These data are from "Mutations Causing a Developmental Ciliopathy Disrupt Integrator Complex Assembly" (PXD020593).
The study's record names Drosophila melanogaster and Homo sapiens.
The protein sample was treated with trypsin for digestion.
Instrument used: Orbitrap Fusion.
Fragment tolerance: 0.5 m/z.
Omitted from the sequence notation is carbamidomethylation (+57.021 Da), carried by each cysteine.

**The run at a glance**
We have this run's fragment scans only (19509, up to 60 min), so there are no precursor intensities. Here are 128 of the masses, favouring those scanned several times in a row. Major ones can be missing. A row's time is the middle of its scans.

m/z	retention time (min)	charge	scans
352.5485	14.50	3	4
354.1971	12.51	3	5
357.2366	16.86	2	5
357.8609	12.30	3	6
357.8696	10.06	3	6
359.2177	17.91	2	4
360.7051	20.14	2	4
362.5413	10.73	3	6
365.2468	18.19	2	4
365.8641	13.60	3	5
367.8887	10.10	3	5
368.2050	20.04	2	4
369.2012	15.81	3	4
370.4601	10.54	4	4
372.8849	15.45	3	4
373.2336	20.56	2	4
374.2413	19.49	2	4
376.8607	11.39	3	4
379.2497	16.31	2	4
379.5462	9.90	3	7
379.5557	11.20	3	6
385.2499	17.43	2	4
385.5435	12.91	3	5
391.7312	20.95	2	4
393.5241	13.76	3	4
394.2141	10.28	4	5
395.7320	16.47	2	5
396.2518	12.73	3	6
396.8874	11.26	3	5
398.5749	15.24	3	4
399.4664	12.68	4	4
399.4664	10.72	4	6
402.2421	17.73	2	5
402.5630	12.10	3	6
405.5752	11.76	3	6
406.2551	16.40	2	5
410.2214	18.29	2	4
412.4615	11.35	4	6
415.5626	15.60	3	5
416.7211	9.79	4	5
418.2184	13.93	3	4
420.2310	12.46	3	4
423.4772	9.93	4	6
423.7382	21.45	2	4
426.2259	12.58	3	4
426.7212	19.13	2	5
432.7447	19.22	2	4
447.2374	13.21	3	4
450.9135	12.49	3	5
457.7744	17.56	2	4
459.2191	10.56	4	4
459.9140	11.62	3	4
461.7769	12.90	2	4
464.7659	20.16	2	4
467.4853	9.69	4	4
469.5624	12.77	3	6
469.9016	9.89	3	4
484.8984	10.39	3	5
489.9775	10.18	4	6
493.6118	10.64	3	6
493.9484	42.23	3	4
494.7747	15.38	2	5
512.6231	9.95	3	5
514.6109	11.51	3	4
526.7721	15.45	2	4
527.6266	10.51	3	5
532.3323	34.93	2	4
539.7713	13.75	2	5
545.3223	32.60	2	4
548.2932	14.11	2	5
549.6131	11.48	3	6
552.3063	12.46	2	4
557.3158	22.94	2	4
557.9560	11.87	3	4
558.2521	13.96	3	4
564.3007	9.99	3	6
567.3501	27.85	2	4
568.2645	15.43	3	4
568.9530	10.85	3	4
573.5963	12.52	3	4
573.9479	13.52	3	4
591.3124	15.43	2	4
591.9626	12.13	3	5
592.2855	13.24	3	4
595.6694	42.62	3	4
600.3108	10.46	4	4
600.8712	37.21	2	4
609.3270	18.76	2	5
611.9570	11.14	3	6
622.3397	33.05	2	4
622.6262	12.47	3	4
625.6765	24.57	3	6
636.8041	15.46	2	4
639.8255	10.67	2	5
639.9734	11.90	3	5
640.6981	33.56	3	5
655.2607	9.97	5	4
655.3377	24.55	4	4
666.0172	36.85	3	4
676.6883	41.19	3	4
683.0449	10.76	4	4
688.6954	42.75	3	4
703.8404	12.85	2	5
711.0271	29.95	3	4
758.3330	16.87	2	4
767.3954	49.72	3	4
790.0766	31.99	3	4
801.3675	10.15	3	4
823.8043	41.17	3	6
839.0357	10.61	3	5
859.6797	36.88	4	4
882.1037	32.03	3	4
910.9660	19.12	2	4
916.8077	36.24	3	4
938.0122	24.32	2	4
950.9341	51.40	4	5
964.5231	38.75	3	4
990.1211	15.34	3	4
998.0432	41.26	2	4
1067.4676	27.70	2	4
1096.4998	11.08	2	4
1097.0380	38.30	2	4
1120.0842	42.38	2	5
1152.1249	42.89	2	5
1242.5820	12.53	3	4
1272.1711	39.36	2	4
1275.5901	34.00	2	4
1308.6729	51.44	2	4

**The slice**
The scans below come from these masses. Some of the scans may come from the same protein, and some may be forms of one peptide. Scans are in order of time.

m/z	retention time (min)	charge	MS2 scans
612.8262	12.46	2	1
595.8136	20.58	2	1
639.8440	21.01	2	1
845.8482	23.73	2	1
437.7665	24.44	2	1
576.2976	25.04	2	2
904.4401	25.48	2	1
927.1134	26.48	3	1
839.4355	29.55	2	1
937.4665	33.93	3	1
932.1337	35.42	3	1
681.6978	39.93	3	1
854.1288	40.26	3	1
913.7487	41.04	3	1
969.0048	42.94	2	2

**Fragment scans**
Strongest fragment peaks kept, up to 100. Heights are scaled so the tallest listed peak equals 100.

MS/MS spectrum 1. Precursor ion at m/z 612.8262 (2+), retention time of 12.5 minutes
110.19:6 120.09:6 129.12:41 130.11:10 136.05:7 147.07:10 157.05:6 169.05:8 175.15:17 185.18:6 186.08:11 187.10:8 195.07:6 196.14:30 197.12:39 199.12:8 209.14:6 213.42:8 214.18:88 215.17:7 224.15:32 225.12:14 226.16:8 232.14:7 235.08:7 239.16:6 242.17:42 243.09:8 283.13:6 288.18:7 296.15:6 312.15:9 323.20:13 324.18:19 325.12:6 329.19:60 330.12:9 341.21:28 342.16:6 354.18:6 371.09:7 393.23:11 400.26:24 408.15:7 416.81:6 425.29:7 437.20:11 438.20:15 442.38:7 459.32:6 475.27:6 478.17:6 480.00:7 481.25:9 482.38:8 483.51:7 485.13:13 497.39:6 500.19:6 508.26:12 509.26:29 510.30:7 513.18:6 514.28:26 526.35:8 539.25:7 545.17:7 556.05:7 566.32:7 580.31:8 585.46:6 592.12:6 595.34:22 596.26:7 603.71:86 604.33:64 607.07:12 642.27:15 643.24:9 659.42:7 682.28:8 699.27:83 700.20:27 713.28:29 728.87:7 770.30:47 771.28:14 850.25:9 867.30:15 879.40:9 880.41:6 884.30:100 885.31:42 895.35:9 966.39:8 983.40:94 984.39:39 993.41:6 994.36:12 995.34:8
Annotated peaks: 175.15 (y1 +R) | 232.14 (y2 +G) | 329.19 (y3 +P) | 400.26 (y4 +A) | 514.28 (y5 +N) | 642.27 (y6 +Q) | 699.27 (y7 +G) | 770.30 (y8 +A) | 884.30 (y9 +N) | 983.40 (y10 +V) | 242.17 (b2 +QL) | 341.21 (b3 +V) | 526.35 (b5 +NA) | 993.41 (b10) | 157.05 (y1-H2O) | 312.15 (y3-NH3) | 682.28 (y7-NH3) | 224.15 (b2-H2O) | 323.20 (b3-H2O) | 324.18 (b3-NH3) | 437.20 (b4-H2O) | 438.20 (b4-NH3) | 508.26 (b5-H2O) | 509.26 (b5-NH3) | 566.32 (b6-NH3) | 879.40 (b9-NH3) | 214.18 (a2) | 603.71 (precursor-H2O 2+) | 510.30 (b5-NH3 13C) | 700.20 (y7 13C) | 771.28 (y8 13C) | 880.41 (b9-NH3 13C) | 885.31 (y9 13C) | 984.39 (y10 13C)
Candidates:
  QLVNAGQNAPGR (very strong)

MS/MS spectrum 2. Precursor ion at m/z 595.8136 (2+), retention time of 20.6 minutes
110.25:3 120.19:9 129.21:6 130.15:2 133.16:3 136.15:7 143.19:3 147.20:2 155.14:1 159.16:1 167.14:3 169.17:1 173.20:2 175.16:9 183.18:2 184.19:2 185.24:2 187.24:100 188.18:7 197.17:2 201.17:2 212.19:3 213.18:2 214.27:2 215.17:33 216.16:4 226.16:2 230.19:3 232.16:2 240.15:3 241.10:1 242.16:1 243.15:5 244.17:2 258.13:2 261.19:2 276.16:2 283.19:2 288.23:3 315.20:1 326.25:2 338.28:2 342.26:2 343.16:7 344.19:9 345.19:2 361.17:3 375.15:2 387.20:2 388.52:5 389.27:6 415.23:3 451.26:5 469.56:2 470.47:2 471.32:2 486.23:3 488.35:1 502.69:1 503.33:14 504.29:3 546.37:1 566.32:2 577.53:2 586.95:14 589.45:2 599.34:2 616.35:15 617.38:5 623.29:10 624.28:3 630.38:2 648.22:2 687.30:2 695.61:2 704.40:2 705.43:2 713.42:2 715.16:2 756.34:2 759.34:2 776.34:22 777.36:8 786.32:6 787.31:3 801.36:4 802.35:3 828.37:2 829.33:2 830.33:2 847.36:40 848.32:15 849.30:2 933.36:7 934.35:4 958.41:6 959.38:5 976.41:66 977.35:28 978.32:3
Annotated peaks: 175.16 (y1 +R) | 288.23 (y2 +L) | 389.27 (y3 +T) | 503.33 (y4 +N) | 616.35 (y5 +L) | 776.34 (y6 +C) | 847.36 (y7 +A) | 976.41 (y8 +E) | 215.17 (b2 +TL) | 344.19 (b3 +E) | 415.23 (b4 +A) | 802.35 (b7 +CLN) | 486.23 (y4-NH3) | 599.34 (y5-NH3) | 958.41 (y8-H2O) | 187.24 (a2) | 586.95 (precursor-H2O 2+) | 504.29 (y4 13C) | 617.38 (y5 13C) | 777.36 (y6 13C) | 848.32 (y7 13C) | 977.35 (y8 13C)
Candidates:
  TLEACLNTLR (very strong)

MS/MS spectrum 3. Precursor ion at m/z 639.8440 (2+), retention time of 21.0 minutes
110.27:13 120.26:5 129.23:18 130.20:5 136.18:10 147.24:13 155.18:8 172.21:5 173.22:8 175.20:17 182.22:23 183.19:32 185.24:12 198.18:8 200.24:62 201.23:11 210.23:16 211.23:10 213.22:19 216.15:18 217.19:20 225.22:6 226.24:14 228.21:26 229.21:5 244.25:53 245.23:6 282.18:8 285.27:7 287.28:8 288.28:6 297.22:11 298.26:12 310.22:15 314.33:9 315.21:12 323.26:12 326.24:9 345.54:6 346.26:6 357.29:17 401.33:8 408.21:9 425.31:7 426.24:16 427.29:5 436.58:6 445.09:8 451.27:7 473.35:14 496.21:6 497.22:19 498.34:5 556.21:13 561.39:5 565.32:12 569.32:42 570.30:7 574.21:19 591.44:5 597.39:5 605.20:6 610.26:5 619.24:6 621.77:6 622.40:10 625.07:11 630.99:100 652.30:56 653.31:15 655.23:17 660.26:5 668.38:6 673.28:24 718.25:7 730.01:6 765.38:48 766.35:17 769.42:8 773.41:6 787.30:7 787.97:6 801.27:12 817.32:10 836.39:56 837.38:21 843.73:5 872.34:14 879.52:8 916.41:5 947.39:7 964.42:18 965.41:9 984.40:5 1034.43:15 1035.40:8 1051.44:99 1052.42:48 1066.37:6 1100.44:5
Annotated peaks: 175.20 (y1 +R) | 451.27 (y3 +YL) | 565.32 (y4 +N) | 652.30 (y5 +S) | 765.38 (y6 +L) | 836.39 (y7 +A) | 964.42 (y8 +Q) | 1051.44 (y9 +S) | 228.21 (b2 +QV) | 315.21 (b3 +S) | 947.39 (y8-NH3) | 210.23 (b2-H2O) | 297.22 (b3-H2O) | 425.31 (b4-H2O) | 426.24 (b4-NH3) | 496.21 (b5-H2O) | 497.22 (b5-NH3) | 610.26 (b6-NH3) | 200.24 (a2) | 287.28 (a3) | 630.99 (precursor-H2O 2+) | 136.18 (Y immonium) | 427.29 (b4-NH3 13C) | 498.34 (b5-NH3 13C) | 653.31 (y5 13C) | 766.35 (y6 13C) | 837.38 (y7 13C) | 965.41 (y8 13C) | 1052.42 (y9 13C)
Candidates:
  QVSQALSNYLR (very strong)

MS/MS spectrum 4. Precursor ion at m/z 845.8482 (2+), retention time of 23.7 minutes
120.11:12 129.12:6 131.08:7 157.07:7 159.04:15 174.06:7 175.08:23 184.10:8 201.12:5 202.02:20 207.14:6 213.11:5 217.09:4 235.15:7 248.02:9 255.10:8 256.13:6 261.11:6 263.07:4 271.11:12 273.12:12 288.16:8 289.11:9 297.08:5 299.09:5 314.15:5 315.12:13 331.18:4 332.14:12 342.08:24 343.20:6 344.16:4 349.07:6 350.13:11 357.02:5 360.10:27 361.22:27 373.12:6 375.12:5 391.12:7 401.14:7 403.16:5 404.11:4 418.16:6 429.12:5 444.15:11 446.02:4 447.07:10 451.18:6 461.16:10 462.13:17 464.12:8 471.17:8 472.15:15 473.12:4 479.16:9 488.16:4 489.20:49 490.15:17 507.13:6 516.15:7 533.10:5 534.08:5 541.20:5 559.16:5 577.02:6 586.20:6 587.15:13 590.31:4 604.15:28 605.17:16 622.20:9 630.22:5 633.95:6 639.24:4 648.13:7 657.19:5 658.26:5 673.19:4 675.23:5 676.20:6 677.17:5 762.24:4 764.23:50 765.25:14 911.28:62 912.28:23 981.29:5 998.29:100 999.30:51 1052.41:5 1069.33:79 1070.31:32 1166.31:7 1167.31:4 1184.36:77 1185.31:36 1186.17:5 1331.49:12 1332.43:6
Annotated peaks: 175.08 (y1 +R) | 361.22 (y2 +W) | 489.20 (y3 +Q) | 764.23 (y5 +CD) | 911.28 (y6 +F) | 998.29 (y7 +S) | 1069.33 (y8 +A) | 1184.36 (y9 +D) | 1331.49 (y10 +F) | 273.12 (b3 +ASN) | 360.10 (b4 +S) | 507.13 (b5 +F) | 622.20 (b6 +D) | 157.07 (y1-H2O) | 471.17 (y3-H2O) | 472.15 (y3-NH3) | 586.20 (y4-H2O) | 587.15 (y4-NH3) | 981.29 (y7-NH3) | 1052.41 (y8-NH3) | 1166.31 (y9-H2O) | 255.10 (b3-H2O) | 342.08 (b4-H2O) | 675.23 (b7-H2O) | 676.20 (b7-NH3) | 762.24 (b8-H2O) | 131.08 (a2) | 332.14 (a4) | 479.16 (a5) | 604.15 (b6-H2O or y4) | 120.11 (F immonium) | 473.12 (y3-NH3 13C) | 765.25 (y5 13C) | 912.28 (y6 13C) | 999.30 (y7 13C) | 1070.31 (y8 13C) | 1185.31 (y9 13C) | 1332.43 (y10 13C)
Candidates:
  ASNSFDASFCDQWR (very strong)

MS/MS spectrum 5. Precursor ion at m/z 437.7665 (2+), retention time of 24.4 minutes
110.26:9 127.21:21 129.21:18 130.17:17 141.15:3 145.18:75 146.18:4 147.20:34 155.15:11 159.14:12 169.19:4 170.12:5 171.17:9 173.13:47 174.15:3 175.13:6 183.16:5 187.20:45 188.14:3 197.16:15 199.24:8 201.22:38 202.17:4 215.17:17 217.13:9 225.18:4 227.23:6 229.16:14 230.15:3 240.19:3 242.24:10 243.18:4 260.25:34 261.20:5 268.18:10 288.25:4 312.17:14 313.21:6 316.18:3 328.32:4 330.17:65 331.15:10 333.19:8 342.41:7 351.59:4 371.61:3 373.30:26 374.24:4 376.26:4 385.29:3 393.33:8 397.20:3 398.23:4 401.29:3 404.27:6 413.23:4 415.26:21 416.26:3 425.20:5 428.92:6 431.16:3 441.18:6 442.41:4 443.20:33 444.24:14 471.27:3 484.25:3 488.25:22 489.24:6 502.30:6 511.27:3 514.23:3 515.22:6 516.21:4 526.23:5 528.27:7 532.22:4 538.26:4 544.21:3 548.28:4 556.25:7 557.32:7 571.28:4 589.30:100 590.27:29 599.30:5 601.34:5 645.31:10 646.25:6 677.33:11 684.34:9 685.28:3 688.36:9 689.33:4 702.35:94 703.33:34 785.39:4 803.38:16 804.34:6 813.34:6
Annotated peaks: 147.20 (y1 +K) | 260.25 (y2 +L) | 373.30 (y3 +L) | 488.25 (y4 +D) | 589.30 (y5 +T) | 702.35 (y6 +L) | 803.38 (y7 +T) | 173.13 (b2 +AT) | 502.30 (b5 +LTD) | 129.21 (y1-H2O) | 242.24 (y2-H2O) | 471.27 (y4-NH3) | 684.34 (y6-H2O) | 155.15 (b2-H2O) | 268.18 (b3-H2O) | 484.25 (b5-H2O) | 145.18 (a2) | 374.24 (y3 13C) | 489.24 (y4 13C) | 590.27 (y5 13C) | 685.28 (y6-H2O 13C) | 703.33 (y6 13C) | 804.34 (y7 13C)
Candidates:
  ATLTDLLK (very strong)

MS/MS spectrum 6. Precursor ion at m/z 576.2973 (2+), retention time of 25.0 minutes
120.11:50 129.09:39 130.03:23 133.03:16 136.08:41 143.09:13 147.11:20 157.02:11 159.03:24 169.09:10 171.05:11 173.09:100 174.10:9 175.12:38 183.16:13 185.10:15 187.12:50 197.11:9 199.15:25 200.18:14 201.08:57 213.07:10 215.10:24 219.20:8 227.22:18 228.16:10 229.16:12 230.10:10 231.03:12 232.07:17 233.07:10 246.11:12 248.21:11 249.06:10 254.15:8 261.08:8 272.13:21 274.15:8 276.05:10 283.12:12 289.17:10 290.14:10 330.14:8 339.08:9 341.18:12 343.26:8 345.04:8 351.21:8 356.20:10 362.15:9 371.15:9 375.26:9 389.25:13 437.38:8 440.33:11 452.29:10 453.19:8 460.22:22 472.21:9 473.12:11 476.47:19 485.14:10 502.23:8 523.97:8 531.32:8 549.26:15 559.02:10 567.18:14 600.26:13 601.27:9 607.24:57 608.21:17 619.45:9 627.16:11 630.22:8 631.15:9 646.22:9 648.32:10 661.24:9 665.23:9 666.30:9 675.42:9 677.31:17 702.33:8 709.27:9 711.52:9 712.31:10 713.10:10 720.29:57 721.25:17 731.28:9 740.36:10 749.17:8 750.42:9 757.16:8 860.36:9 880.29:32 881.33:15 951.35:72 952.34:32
Annotated peaks: 175.12 (y1 +R) | 290.14 (y2 +D) | 389.25 (y3 +V) | 460.22 (y4 +A) | 607.24 (y5 +F) | 720.29 (y6 +I) | 880.29 (y7 +C) | 951.35 (y8 +A) | 201.08 (b2 +SI) | 272.13 (b3 +A) | 157.02 (y1-H2O) | 371.15 (y3-H2O) | 702.33 (y6-H2O) | 183.16 (b2-H2O) | 254.15 (b3-H2O) | 173.09 (a2) | 567.18 (precursor-H2O 2+) | 120.11 (F immonium) | 608.21 (y5 13C) | 721.25 (y6 13C) | 881.33 (y7 13C) | 952.34 (y8 13C)
Candidates:
  SIACIFAVDR (very strong)

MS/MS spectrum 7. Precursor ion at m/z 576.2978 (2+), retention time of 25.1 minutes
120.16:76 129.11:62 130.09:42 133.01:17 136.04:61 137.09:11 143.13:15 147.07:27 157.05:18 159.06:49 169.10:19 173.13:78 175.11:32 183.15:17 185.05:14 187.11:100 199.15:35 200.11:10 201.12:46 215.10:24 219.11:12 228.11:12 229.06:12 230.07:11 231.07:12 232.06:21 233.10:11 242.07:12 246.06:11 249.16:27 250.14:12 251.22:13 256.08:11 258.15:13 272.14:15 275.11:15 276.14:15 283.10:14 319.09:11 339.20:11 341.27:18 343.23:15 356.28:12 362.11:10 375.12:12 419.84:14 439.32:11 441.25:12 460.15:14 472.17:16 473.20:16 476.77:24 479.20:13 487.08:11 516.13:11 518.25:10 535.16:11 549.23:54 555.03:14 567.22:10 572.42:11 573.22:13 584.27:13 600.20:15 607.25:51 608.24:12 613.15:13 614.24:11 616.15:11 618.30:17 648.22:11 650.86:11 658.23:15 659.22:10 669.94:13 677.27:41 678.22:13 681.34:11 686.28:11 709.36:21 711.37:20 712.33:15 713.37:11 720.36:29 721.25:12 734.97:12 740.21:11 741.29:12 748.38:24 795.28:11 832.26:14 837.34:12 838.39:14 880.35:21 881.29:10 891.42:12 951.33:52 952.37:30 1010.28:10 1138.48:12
The same precursor as scan 6 and at about the same time. Recurring here: scan 6's b2, b3, y1, y4, y5, y6, y7 and y8.
Annotated peaks: 175.11 (y1 +R) | 460.15 (y4 +AVD) | 607.25 (y5 +F) | 720.36 (y6 +I) | 880.35 (y7 +C) | 951.33 (y8 +A) | 201.12 (b2 +SI) | 272.14 (b3 +A) | 157.05 (y1-H2O) | 183.15 (b2-H2O) | 173.13 (a2) | 567.22 (precursor-H2O 2+) | 120.16 (F immonium) | 608.24 (y5 13C) | 721.25 (y6 13C) | 881.29 (y7 13C) | 952.37 (y8 13C)
Candidates:
  SIACIFAVDR (very strong)

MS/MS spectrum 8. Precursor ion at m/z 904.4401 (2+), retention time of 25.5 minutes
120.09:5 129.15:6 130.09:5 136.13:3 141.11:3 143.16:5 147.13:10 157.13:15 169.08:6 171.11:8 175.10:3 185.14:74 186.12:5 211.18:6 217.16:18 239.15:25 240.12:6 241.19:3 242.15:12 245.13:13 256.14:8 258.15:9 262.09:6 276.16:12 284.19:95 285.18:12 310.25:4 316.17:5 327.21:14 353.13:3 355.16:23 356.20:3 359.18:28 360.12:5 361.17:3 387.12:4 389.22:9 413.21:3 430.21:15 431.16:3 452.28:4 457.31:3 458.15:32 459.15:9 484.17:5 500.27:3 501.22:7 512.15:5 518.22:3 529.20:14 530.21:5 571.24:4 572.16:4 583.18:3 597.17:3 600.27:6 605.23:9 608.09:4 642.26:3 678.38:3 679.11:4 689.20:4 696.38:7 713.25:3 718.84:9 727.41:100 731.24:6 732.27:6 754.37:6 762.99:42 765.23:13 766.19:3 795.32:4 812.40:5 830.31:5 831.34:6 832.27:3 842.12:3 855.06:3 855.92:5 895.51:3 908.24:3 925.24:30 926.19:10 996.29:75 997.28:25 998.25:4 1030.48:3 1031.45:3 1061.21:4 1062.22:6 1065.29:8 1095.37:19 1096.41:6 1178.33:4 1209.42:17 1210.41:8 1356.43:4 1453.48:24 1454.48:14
Annotated peaks: 147.13 (y1 +K) | 276.16 (y2 +E) | 389.22 (y3 +I) | 518.22 (y4 +E) | 605.23 (y5 +S) | 765.23 (y6 +C) | 925.24 (y7 +C) | 996.29 (y8 +A) | 1095.37 (y9 +V) | 1209.42 (y10 +N) | 1356.43 (y11 +F) | 1453.48 (y12 +P) | 727.41 (y12 2+) | 762.99 (y13 2+ +A) | 185.14 (b2 +LA) | 284.19 (b3 +V) | 355.16 (b4 +A) | 452.28 (b5 +P) | 713.25 (b7 +FN) | 812.40 (b8 +V) | 500.27 (y4-H2O) | 501.22 (y4-NH3) | 908.24 (y7-NH3) | 696.38 (b7-NH3) | 795.32 (b8-NH3) | 157.13 (a2) | 256.14 (a3) | 327.21 (a4) | 571.24 (a6) | 120.09 (F immonium) | 356.20 (b4 13C) | 766.19 (y6 13C) | 926.19 (y7 13C) | 997.28 (y8 13C) | 1096.41 (y9 13C) | 1210.41 (y10 13C) | 1454.48 (y12 13C)
Candidates:
  LAVAPFNVACCSEIEK (very strong)

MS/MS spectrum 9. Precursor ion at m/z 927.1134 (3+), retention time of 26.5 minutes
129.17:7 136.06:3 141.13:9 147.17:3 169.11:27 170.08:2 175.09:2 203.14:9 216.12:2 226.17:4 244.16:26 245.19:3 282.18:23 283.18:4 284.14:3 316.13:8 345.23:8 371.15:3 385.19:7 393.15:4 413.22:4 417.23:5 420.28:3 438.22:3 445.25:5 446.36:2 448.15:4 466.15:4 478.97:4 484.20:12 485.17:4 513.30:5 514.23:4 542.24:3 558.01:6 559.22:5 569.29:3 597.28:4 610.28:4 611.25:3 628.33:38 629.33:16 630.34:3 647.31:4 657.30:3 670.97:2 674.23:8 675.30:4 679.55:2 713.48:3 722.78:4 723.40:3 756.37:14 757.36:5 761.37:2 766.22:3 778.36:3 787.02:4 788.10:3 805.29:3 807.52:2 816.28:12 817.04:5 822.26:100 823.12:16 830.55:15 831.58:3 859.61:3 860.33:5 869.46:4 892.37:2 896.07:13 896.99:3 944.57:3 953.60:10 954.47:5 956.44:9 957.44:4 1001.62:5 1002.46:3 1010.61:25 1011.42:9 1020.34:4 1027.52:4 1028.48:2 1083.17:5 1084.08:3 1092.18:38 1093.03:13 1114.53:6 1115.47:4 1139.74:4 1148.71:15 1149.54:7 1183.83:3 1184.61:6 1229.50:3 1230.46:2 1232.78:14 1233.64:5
Annotated peaks: 147.17 (y1 +K) | 244.16 (y2 +P) | 345.23 (y3 +T) | 628.33 (y5 +PW) | 756.37 (y6 +K) | 869.46 (y7 +I) | 1027.52 (y9 +AS) | 1114.53 (y10 +S) | 787.02 (y14 2+) | 830.55 (y15 2+ +S) | 896.07 (y16 2+ +M) | 953.60 (y17 2+ +D) | 1010.61 (y18 2+ +N) | 674.23 (y18 3+) | 1092.18 (y19 2+ +Y) | 1148.71 (y20 2+ +L) | 1232.78 (y22 2+ +PA) | 822.26 (y22 3+) | 203.14 (b2 +SD) | 316.13 (b3 +I) | 413.22 (b4 +P) | 484.20 (b5 +A) | 597.28 (b6 +L) | 226.17 (y2-H2O) | 513.30 (y4-H2O) | 610.28 (y5-H2O) | 175.09 (a2) | 136.06 (Y immonium) | 485.17 (b5 13C) | 629.33 (y5 13C) | 757.36 (y6 13C) | 1028.48 (y9 13C) | 1115.47 (y10 13C)
Candidates:
  SDIPALYNDMSQSQDSASIKPWTPK (very strong)

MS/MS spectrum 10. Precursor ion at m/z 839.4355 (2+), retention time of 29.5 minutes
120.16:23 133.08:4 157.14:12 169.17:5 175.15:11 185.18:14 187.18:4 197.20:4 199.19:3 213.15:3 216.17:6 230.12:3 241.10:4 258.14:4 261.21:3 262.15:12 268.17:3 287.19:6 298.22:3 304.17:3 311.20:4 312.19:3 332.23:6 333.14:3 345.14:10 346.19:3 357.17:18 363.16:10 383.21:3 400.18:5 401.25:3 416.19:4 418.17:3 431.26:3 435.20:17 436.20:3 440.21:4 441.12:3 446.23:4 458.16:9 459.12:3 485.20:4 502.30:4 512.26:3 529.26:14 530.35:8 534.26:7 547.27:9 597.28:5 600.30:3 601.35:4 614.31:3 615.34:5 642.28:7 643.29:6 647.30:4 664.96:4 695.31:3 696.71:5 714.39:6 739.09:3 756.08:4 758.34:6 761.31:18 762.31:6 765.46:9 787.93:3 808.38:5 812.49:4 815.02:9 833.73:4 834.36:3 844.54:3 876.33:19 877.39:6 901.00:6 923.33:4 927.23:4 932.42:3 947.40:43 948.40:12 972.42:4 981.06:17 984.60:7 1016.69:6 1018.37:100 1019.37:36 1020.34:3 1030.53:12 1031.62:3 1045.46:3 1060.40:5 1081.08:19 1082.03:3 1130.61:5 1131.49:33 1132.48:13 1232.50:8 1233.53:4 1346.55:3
Annotated peaks: 175.15 (y1 +R) | 435.20 (y3 +ME) | 534.26 (y4 +V) | 647.30 (y5 +L) | 761.31 (y6 +N) | 876.33 (y7 +D) | 947.40 (y8 +A) | 1018.37 (y9 +A) | 1131.49 (y10 +I) | 1232.50 (y11 +T) | 1346.55 (y12 +N) | 185.18 (b2 +AL) | 332.23 (b3 +F) | 446.23 (b4 +N) | 547.27 (b5 +T) | 529.26 (b5-H2O) | 642.28 (b6-H2O) | 714.39 (b7-NH3) | 157.14 (a2 or y1-H2O) | 120.16 (F immonium) | 436.20 (y3 13C) | 762.31 (y6 13C) | 877.39 (y7 13C) | 948.40 (y8 13C) | 1019.37 (y9 13C) | 1132.48 (y10 13C) | 1233.53 (y11 13C)
Candidates:
  ALFNTIAADNLVMER (very strong)

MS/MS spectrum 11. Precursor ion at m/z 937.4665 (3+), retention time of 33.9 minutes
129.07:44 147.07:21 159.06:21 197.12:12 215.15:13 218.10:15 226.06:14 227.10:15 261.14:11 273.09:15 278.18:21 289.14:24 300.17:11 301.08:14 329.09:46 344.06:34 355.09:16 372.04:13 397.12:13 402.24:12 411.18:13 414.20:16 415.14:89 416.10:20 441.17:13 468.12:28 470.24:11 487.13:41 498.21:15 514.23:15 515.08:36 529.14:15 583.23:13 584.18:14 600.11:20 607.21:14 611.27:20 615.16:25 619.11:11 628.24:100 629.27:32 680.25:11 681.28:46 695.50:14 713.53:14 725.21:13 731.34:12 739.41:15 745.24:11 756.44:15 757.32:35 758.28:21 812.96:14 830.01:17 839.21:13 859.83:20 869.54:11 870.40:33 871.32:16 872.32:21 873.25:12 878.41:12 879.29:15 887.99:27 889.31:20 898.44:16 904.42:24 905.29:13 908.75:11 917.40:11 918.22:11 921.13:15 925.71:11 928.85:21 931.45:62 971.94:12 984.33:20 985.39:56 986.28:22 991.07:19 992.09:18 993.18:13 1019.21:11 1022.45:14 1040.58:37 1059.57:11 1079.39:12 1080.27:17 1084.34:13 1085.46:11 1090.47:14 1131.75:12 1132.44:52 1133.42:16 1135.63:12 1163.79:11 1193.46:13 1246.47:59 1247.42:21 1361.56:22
Annotated peaks: 147.07 (y1 +K) | 261.14 (y2 +N) | 607.21 (y4 +CW) | 1079.39 (y9) | 917.40 (y16 2+) | 991.07 (y17 2+ +F) | 1040.58 (y18 2+ +V) | 1163.79 (y20 2+ +M[Oxidation]V) | 372.04 (b3 +QNE) | 731.34 (b6 +LM[Oxidation]V) | 129.07 (y1-H2O) | 226.06 (b2-NH3) | 215.15 (a2) | 344.06 (a3) | 931.45 (precursor-H2O 3+) | 159.06 (W immonium)
Candidates:
  QNELM[Oxidation]VVFDSLKPTLSSGIQCWNK (very strong)

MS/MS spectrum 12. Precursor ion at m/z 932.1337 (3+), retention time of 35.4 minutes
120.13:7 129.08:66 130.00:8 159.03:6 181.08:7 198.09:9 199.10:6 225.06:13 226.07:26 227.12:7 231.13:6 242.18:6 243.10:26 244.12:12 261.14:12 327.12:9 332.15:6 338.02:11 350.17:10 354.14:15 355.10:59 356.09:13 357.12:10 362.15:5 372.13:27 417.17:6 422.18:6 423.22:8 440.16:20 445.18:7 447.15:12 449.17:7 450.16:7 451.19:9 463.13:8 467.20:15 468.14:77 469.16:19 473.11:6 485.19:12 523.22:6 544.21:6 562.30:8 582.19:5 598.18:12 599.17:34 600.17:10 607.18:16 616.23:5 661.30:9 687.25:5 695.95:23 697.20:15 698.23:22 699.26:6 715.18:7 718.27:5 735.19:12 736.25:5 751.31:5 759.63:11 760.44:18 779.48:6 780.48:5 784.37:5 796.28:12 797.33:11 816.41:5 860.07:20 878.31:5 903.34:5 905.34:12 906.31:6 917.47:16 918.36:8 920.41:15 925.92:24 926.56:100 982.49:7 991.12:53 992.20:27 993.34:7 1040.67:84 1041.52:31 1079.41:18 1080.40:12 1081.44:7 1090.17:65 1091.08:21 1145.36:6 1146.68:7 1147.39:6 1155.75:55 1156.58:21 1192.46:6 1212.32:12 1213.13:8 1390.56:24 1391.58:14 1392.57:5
Relative to scan 11, this peptide measures about 16.00 Da lighter. The peaks in common include scan 11's b3, y2, y4, y9, y16 2+, y17 2+ and y18 2+. Moved by the same mass, divided by the ion's charge: scan 11's b6 to 715.18, y20 2+ to 1155.75.
Annotated peaks: 261.14 (y2 +NK) | 447.15 (y3 +W) | 607.18 (y4 +C) | 735.19 (y5 +Q) | 905.34 (y7 +GI) | 1079.41 (y9 +SS) | 1192.46 (y10 +L) | 1390.56 (y12 +PT) | 695.95 (y12 2+) | 759.63 (y13 2+ +K) | 816.41 (y14 2+ +L) | 860.07 (y15 2+ +S) | 917.47 (y16 2+ +D) | 991.12 (y17 2+ +F) | 661.30 (y17 3+) | 1040.67 (y18 2+ +V) | 1090.17 (y19 2+ +V) | 1155.75 (y20 2+ +M) | 1212.32 (y21 2+ +L) | 372.13 (b3 +QNE) | 485.19 (b4 +L) | 616.23 (b5 +M) | 715.18 (b6 +V) | 129.08 (y1-H2O) | 718.27 (y5-NH3) | 225.06 (b2-H2O) | 226.07 (b2-NH3) | 354.14 (b3-H2O) | 355.10 (b3-NH3) | 467.20 (b4-H2O) | 468.14 (b4-NH3) | 598.18 (b5-H2O) | 599.17 (b5-NH3) | 697.20 (b6-H2O) | 698.23 (b6-NH3) | 796.28 (b7-H2O) | 243.10 (b2 or y2-H2O) | 120.13 (F immonium) | 159.03 (W immonium) | 356.09 (b3-NH3 13C) | 469.16 (b4-NH3 13C) | 600.17 (b5-NH3 13C) | 699.26 (b6-NH3 13C) | 736.25 (y5 13C) | 906.31 (y7 13C) | 1080.40 (y9 13C) | 1391.58 (y12 13C)
Candidates:
  QNELMVVFDSLKPTLSSGIQCWNK (very strong)

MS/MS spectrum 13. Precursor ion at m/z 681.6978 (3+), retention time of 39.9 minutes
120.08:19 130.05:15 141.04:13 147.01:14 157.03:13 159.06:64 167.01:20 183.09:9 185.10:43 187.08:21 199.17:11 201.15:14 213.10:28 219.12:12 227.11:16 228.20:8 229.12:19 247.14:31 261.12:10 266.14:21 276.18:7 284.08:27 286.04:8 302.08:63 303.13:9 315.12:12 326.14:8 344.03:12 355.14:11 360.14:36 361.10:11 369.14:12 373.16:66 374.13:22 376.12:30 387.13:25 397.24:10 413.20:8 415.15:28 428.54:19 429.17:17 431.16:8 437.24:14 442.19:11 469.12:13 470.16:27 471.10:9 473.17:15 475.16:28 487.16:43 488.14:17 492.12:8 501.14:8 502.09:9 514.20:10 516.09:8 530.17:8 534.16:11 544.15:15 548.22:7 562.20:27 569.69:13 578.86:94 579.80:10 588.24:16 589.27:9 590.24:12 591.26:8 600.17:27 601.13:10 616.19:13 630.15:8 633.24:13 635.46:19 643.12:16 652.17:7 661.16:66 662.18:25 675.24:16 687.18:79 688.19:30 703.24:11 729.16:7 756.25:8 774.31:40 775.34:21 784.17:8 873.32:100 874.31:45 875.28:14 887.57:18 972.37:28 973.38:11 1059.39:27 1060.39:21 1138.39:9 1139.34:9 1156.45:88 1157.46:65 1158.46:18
Annotated peaks: 147.01 (y1 +K) | 276.18 (y2 +E) | 373.16 (y3 +P) | 487.16 (y4 +N) | 600.17 (y5 +L) | 687.18 (y6 +S) | 873.32 (y7 +W) | 437.24 (y7 2+) | 972.37 (y8 +V) | 1059.39 (y9 +S) | 530.17 (y9 2+) | 1156.45 (y10 +P) | 578.86 (y10 2+) | 635.46 (y11 2+ +I) | 302.08 (b3 +ADD) | 415.15 (b4 +L) | 562.20 (b5 +F) | 661.16 (b6 +V) | 774.31 (b7 +I) | 469.12 (y4-H2O) | 544.15 (b5-H2O) | 756.25 (b7-H2O) | 534.16 (a5) | 633.24 (a6) | 187.08 (y3 2+ or b2) | 120.08 (F immonium) | 159.06 (W immonium) | 374.13 (y3 13C) | 488.14 (y4 13C) | 601.13 (y5 13C) | 662.18 (b6 13C) | 688.19 (y6 13C) | 775.34 (b7 13C) | 874.31 (y7 13C) | 973.38 (y8 13C) | 1060.39 (y9 13C) | 1157.46 (y10 13C)
Candidates:
  ADDLFVIIPSVWSLNPEK (very strong)

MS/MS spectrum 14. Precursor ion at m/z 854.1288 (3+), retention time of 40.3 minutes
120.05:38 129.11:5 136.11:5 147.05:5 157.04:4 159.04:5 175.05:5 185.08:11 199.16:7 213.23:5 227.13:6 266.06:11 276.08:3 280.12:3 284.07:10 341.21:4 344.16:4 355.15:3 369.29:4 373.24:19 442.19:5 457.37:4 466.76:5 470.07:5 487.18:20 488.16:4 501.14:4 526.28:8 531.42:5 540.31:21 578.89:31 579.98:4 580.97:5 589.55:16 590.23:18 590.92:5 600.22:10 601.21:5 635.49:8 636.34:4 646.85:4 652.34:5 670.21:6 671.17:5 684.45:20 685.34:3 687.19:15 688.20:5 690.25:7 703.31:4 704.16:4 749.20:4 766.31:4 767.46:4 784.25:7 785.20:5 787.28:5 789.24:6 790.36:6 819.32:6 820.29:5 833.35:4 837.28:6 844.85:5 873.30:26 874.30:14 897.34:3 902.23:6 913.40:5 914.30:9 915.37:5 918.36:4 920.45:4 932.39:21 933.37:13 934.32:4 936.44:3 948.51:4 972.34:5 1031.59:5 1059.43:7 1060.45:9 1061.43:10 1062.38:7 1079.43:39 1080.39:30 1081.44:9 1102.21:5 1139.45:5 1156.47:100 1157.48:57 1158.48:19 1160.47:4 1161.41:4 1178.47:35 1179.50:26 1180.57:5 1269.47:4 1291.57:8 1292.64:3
Against scan 13, this peptide measures about 517.29 Da heavier. Shared peaks include that scan's y3, y4, y5, y7, y9, y10, y10 2+ and y11 2+. Shifted by that mass: scan 13's b3 to 819.32 (b7 here), b4 to 932.39 (b8 here), b5 to 1079.43 (b9 here), b6 to 1178.47 (b10 here), b7 to 1291.57 (b11 here).
Annotated peaks: 147.05 (y1 +K) | 276.08 (y2 +E) | 373.24 (y3 +P) | 487.18 (y4 +N) | 600.22 (y5 +L) | 873.30 (y7 +WS) | 1059.43 (y9 +SV) | 1156.47 (y10 +P) | 578.89 (y10 2+) | 635.49 (y11 2+ +I) | 704.16 (b6) | 819.32 (b7 +D) | 932.39 (b8 +L) | 1079.43 (b9 +F) | 540.31 (b9 2+) | 1178.47 (b10 +V) | 590.23 (b10 2+) | 1291.57 (b11 +I) | 670.21 (y6-NH3) | 1139.45 (y10-NH3) | 501.14 (b4-NH3) | 914.30 (b8-H2O) | 1061.43 (b9-H2O) | 1160.47 (b10-H2O) | 687.19 (y6 or b6-NH3) | 120.05 (F immonium) | 159.04 (W immonium) | 488.16 (y4 13C) | 601.21 (y5 13C) | 874.30 (y7 13C) | 933.37 (b8 13C) | 1080.39 (b9 13C) | 1157.48 (y10 13C) | 1179.50 (b10 13C) | 1292.64 (b11 13C)
Candidates:
  ELFKADDLFVIIPSVWSLNPEK (very strong)

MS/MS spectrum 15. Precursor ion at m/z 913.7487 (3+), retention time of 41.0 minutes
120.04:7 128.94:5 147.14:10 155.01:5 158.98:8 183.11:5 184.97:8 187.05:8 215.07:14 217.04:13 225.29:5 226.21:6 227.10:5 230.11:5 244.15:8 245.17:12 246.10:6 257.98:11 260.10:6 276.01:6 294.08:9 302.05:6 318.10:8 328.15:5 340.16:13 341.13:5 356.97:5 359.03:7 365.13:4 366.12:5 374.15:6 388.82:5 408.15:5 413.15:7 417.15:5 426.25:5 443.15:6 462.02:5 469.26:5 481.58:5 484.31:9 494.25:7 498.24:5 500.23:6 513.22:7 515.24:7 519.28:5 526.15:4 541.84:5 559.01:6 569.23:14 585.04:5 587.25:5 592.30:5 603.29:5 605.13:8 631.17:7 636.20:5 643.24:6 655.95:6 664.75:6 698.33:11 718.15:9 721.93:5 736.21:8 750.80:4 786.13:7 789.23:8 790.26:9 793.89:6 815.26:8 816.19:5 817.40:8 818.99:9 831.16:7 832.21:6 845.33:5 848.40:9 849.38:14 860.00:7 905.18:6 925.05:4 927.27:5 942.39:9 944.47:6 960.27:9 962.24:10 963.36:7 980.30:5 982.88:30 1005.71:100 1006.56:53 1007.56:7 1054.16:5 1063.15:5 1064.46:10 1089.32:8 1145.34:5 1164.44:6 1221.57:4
Annotated peaks: 147.14 (y1 +K) | 294.08 (y2 +F) | 365.13 (y3 +A) | 569.23 (y5 +GF) | 698.33 (y6 +E) | 845.33 (y7 +F) | 960.27 (y8 +D) | 1089.32 (y9 +E) | 245.17 (b2 +ML) | 302.05 (b3 +G) | 736.21 (b7) | 849.38 (b8 +L) | 962.24 (b9 +L) | 1221.57 (b11 +MQ) | 942.39 (y8-H2O) | 718.15 (b7-H2O) | 944.47 (b9-H2O) | 217.04 (a2) | 120.04 (F immonium) | 963.36 (b9 13C)
Candidates:
  MLGSFAELLMQANDEEDFEGFAFK (very strong)

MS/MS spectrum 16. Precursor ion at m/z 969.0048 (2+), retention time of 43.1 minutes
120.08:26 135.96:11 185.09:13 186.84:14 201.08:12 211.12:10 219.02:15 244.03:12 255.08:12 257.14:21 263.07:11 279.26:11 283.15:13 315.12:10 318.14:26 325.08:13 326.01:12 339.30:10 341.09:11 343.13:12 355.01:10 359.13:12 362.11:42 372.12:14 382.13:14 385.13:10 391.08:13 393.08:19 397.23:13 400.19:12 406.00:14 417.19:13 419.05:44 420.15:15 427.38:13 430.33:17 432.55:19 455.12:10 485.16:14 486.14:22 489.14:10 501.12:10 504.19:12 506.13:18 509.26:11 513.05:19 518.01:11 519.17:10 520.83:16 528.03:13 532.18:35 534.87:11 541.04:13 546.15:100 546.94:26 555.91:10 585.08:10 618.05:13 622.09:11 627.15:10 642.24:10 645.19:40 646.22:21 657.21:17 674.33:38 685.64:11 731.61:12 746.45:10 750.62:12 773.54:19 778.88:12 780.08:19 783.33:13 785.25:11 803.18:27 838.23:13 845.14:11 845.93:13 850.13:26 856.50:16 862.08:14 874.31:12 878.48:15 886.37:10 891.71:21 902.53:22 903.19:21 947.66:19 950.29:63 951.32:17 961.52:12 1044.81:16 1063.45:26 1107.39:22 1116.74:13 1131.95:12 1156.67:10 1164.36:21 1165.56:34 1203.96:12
Annotated peaks: 546.15 (y5) | 674.33 (y6 +Q) | 803.18 (y7 +E) | 950.29 (y8 +F) | 1063.45 (y9 +I) | 1164.36 (y10 +T) | 862.08 (y15 2+) | 419.05 (b4) | 532.18 (b5 +L) | 645.19 (b6 +L) | 874.31 (b8 +QT) | 257.14 (y2-H2O) | 657.21 (y6-NH3) | 627.15 (b6-H2O) | 391.08 (a4) | 504.19 (a5) | 362.11 (y3 or b3) | 120.08 (F immonium) | 420.15 (b4 13C) | 646.22 (b6 13C) | 951.32 (y8 13C)
Candidates:
  DVFGLLQTIFEQPSSQK (very strong)

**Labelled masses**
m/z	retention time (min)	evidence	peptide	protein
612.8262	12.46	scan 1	QLVNAGQNAPGR	Rif1
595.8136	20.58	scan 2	TLEACLNTLR	Rif1
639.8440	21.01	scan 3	QVSQALSNYLR	Rif1
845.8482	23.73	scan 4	ASNSFDASFCDQWR	Rif1
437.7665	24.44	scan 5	ATLTDLLK	Rif1
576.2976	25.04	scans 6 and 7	SIACIFAVDR	Rif1
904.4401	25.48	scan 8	LAVAPFNVACCSEIEK	Rif1
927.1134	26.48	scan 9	SDIPALYNDMSQSQDSASIKPWTPK	Rif1
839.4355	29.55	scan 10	ALFNTIAADNLVMER	Rif1
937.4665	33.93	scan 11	QNELM[Oxidation]VVFDSLKPTLSSGIQCWNK	Rif1
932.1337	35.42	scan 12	QNELMVVFDSLKPTLSSGIQCWNK	Rif1
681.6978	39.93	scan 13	ADDLFVIIPSVWSLNPEK	Rif1
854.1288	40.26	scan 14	ELFKADDLFVIIPSVWSLNPEK	Rif1
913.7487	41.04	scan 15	MLGSFAELLMQANDEEDFEGFAFK	Rif1
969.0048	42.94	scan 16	DVFGLLQTIFEQPSSQK	Rif1

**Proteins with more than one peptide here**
- Scans 1, 2, 3, 4, 5, 6, 7, 8, 9, 10, 11, 12, 13, 14, 15 and 16: 14 peptides of Telomere-associated protein RIF1 (Rif1, Q9XZ34, Drosophila melanogaster). These scans cover residues 355-370, 385-399, 431-440, 451-474, 480-490, 524-549, 558-565, 597-623, 631-654, 687-708 and 721-745 of its 1416 residues.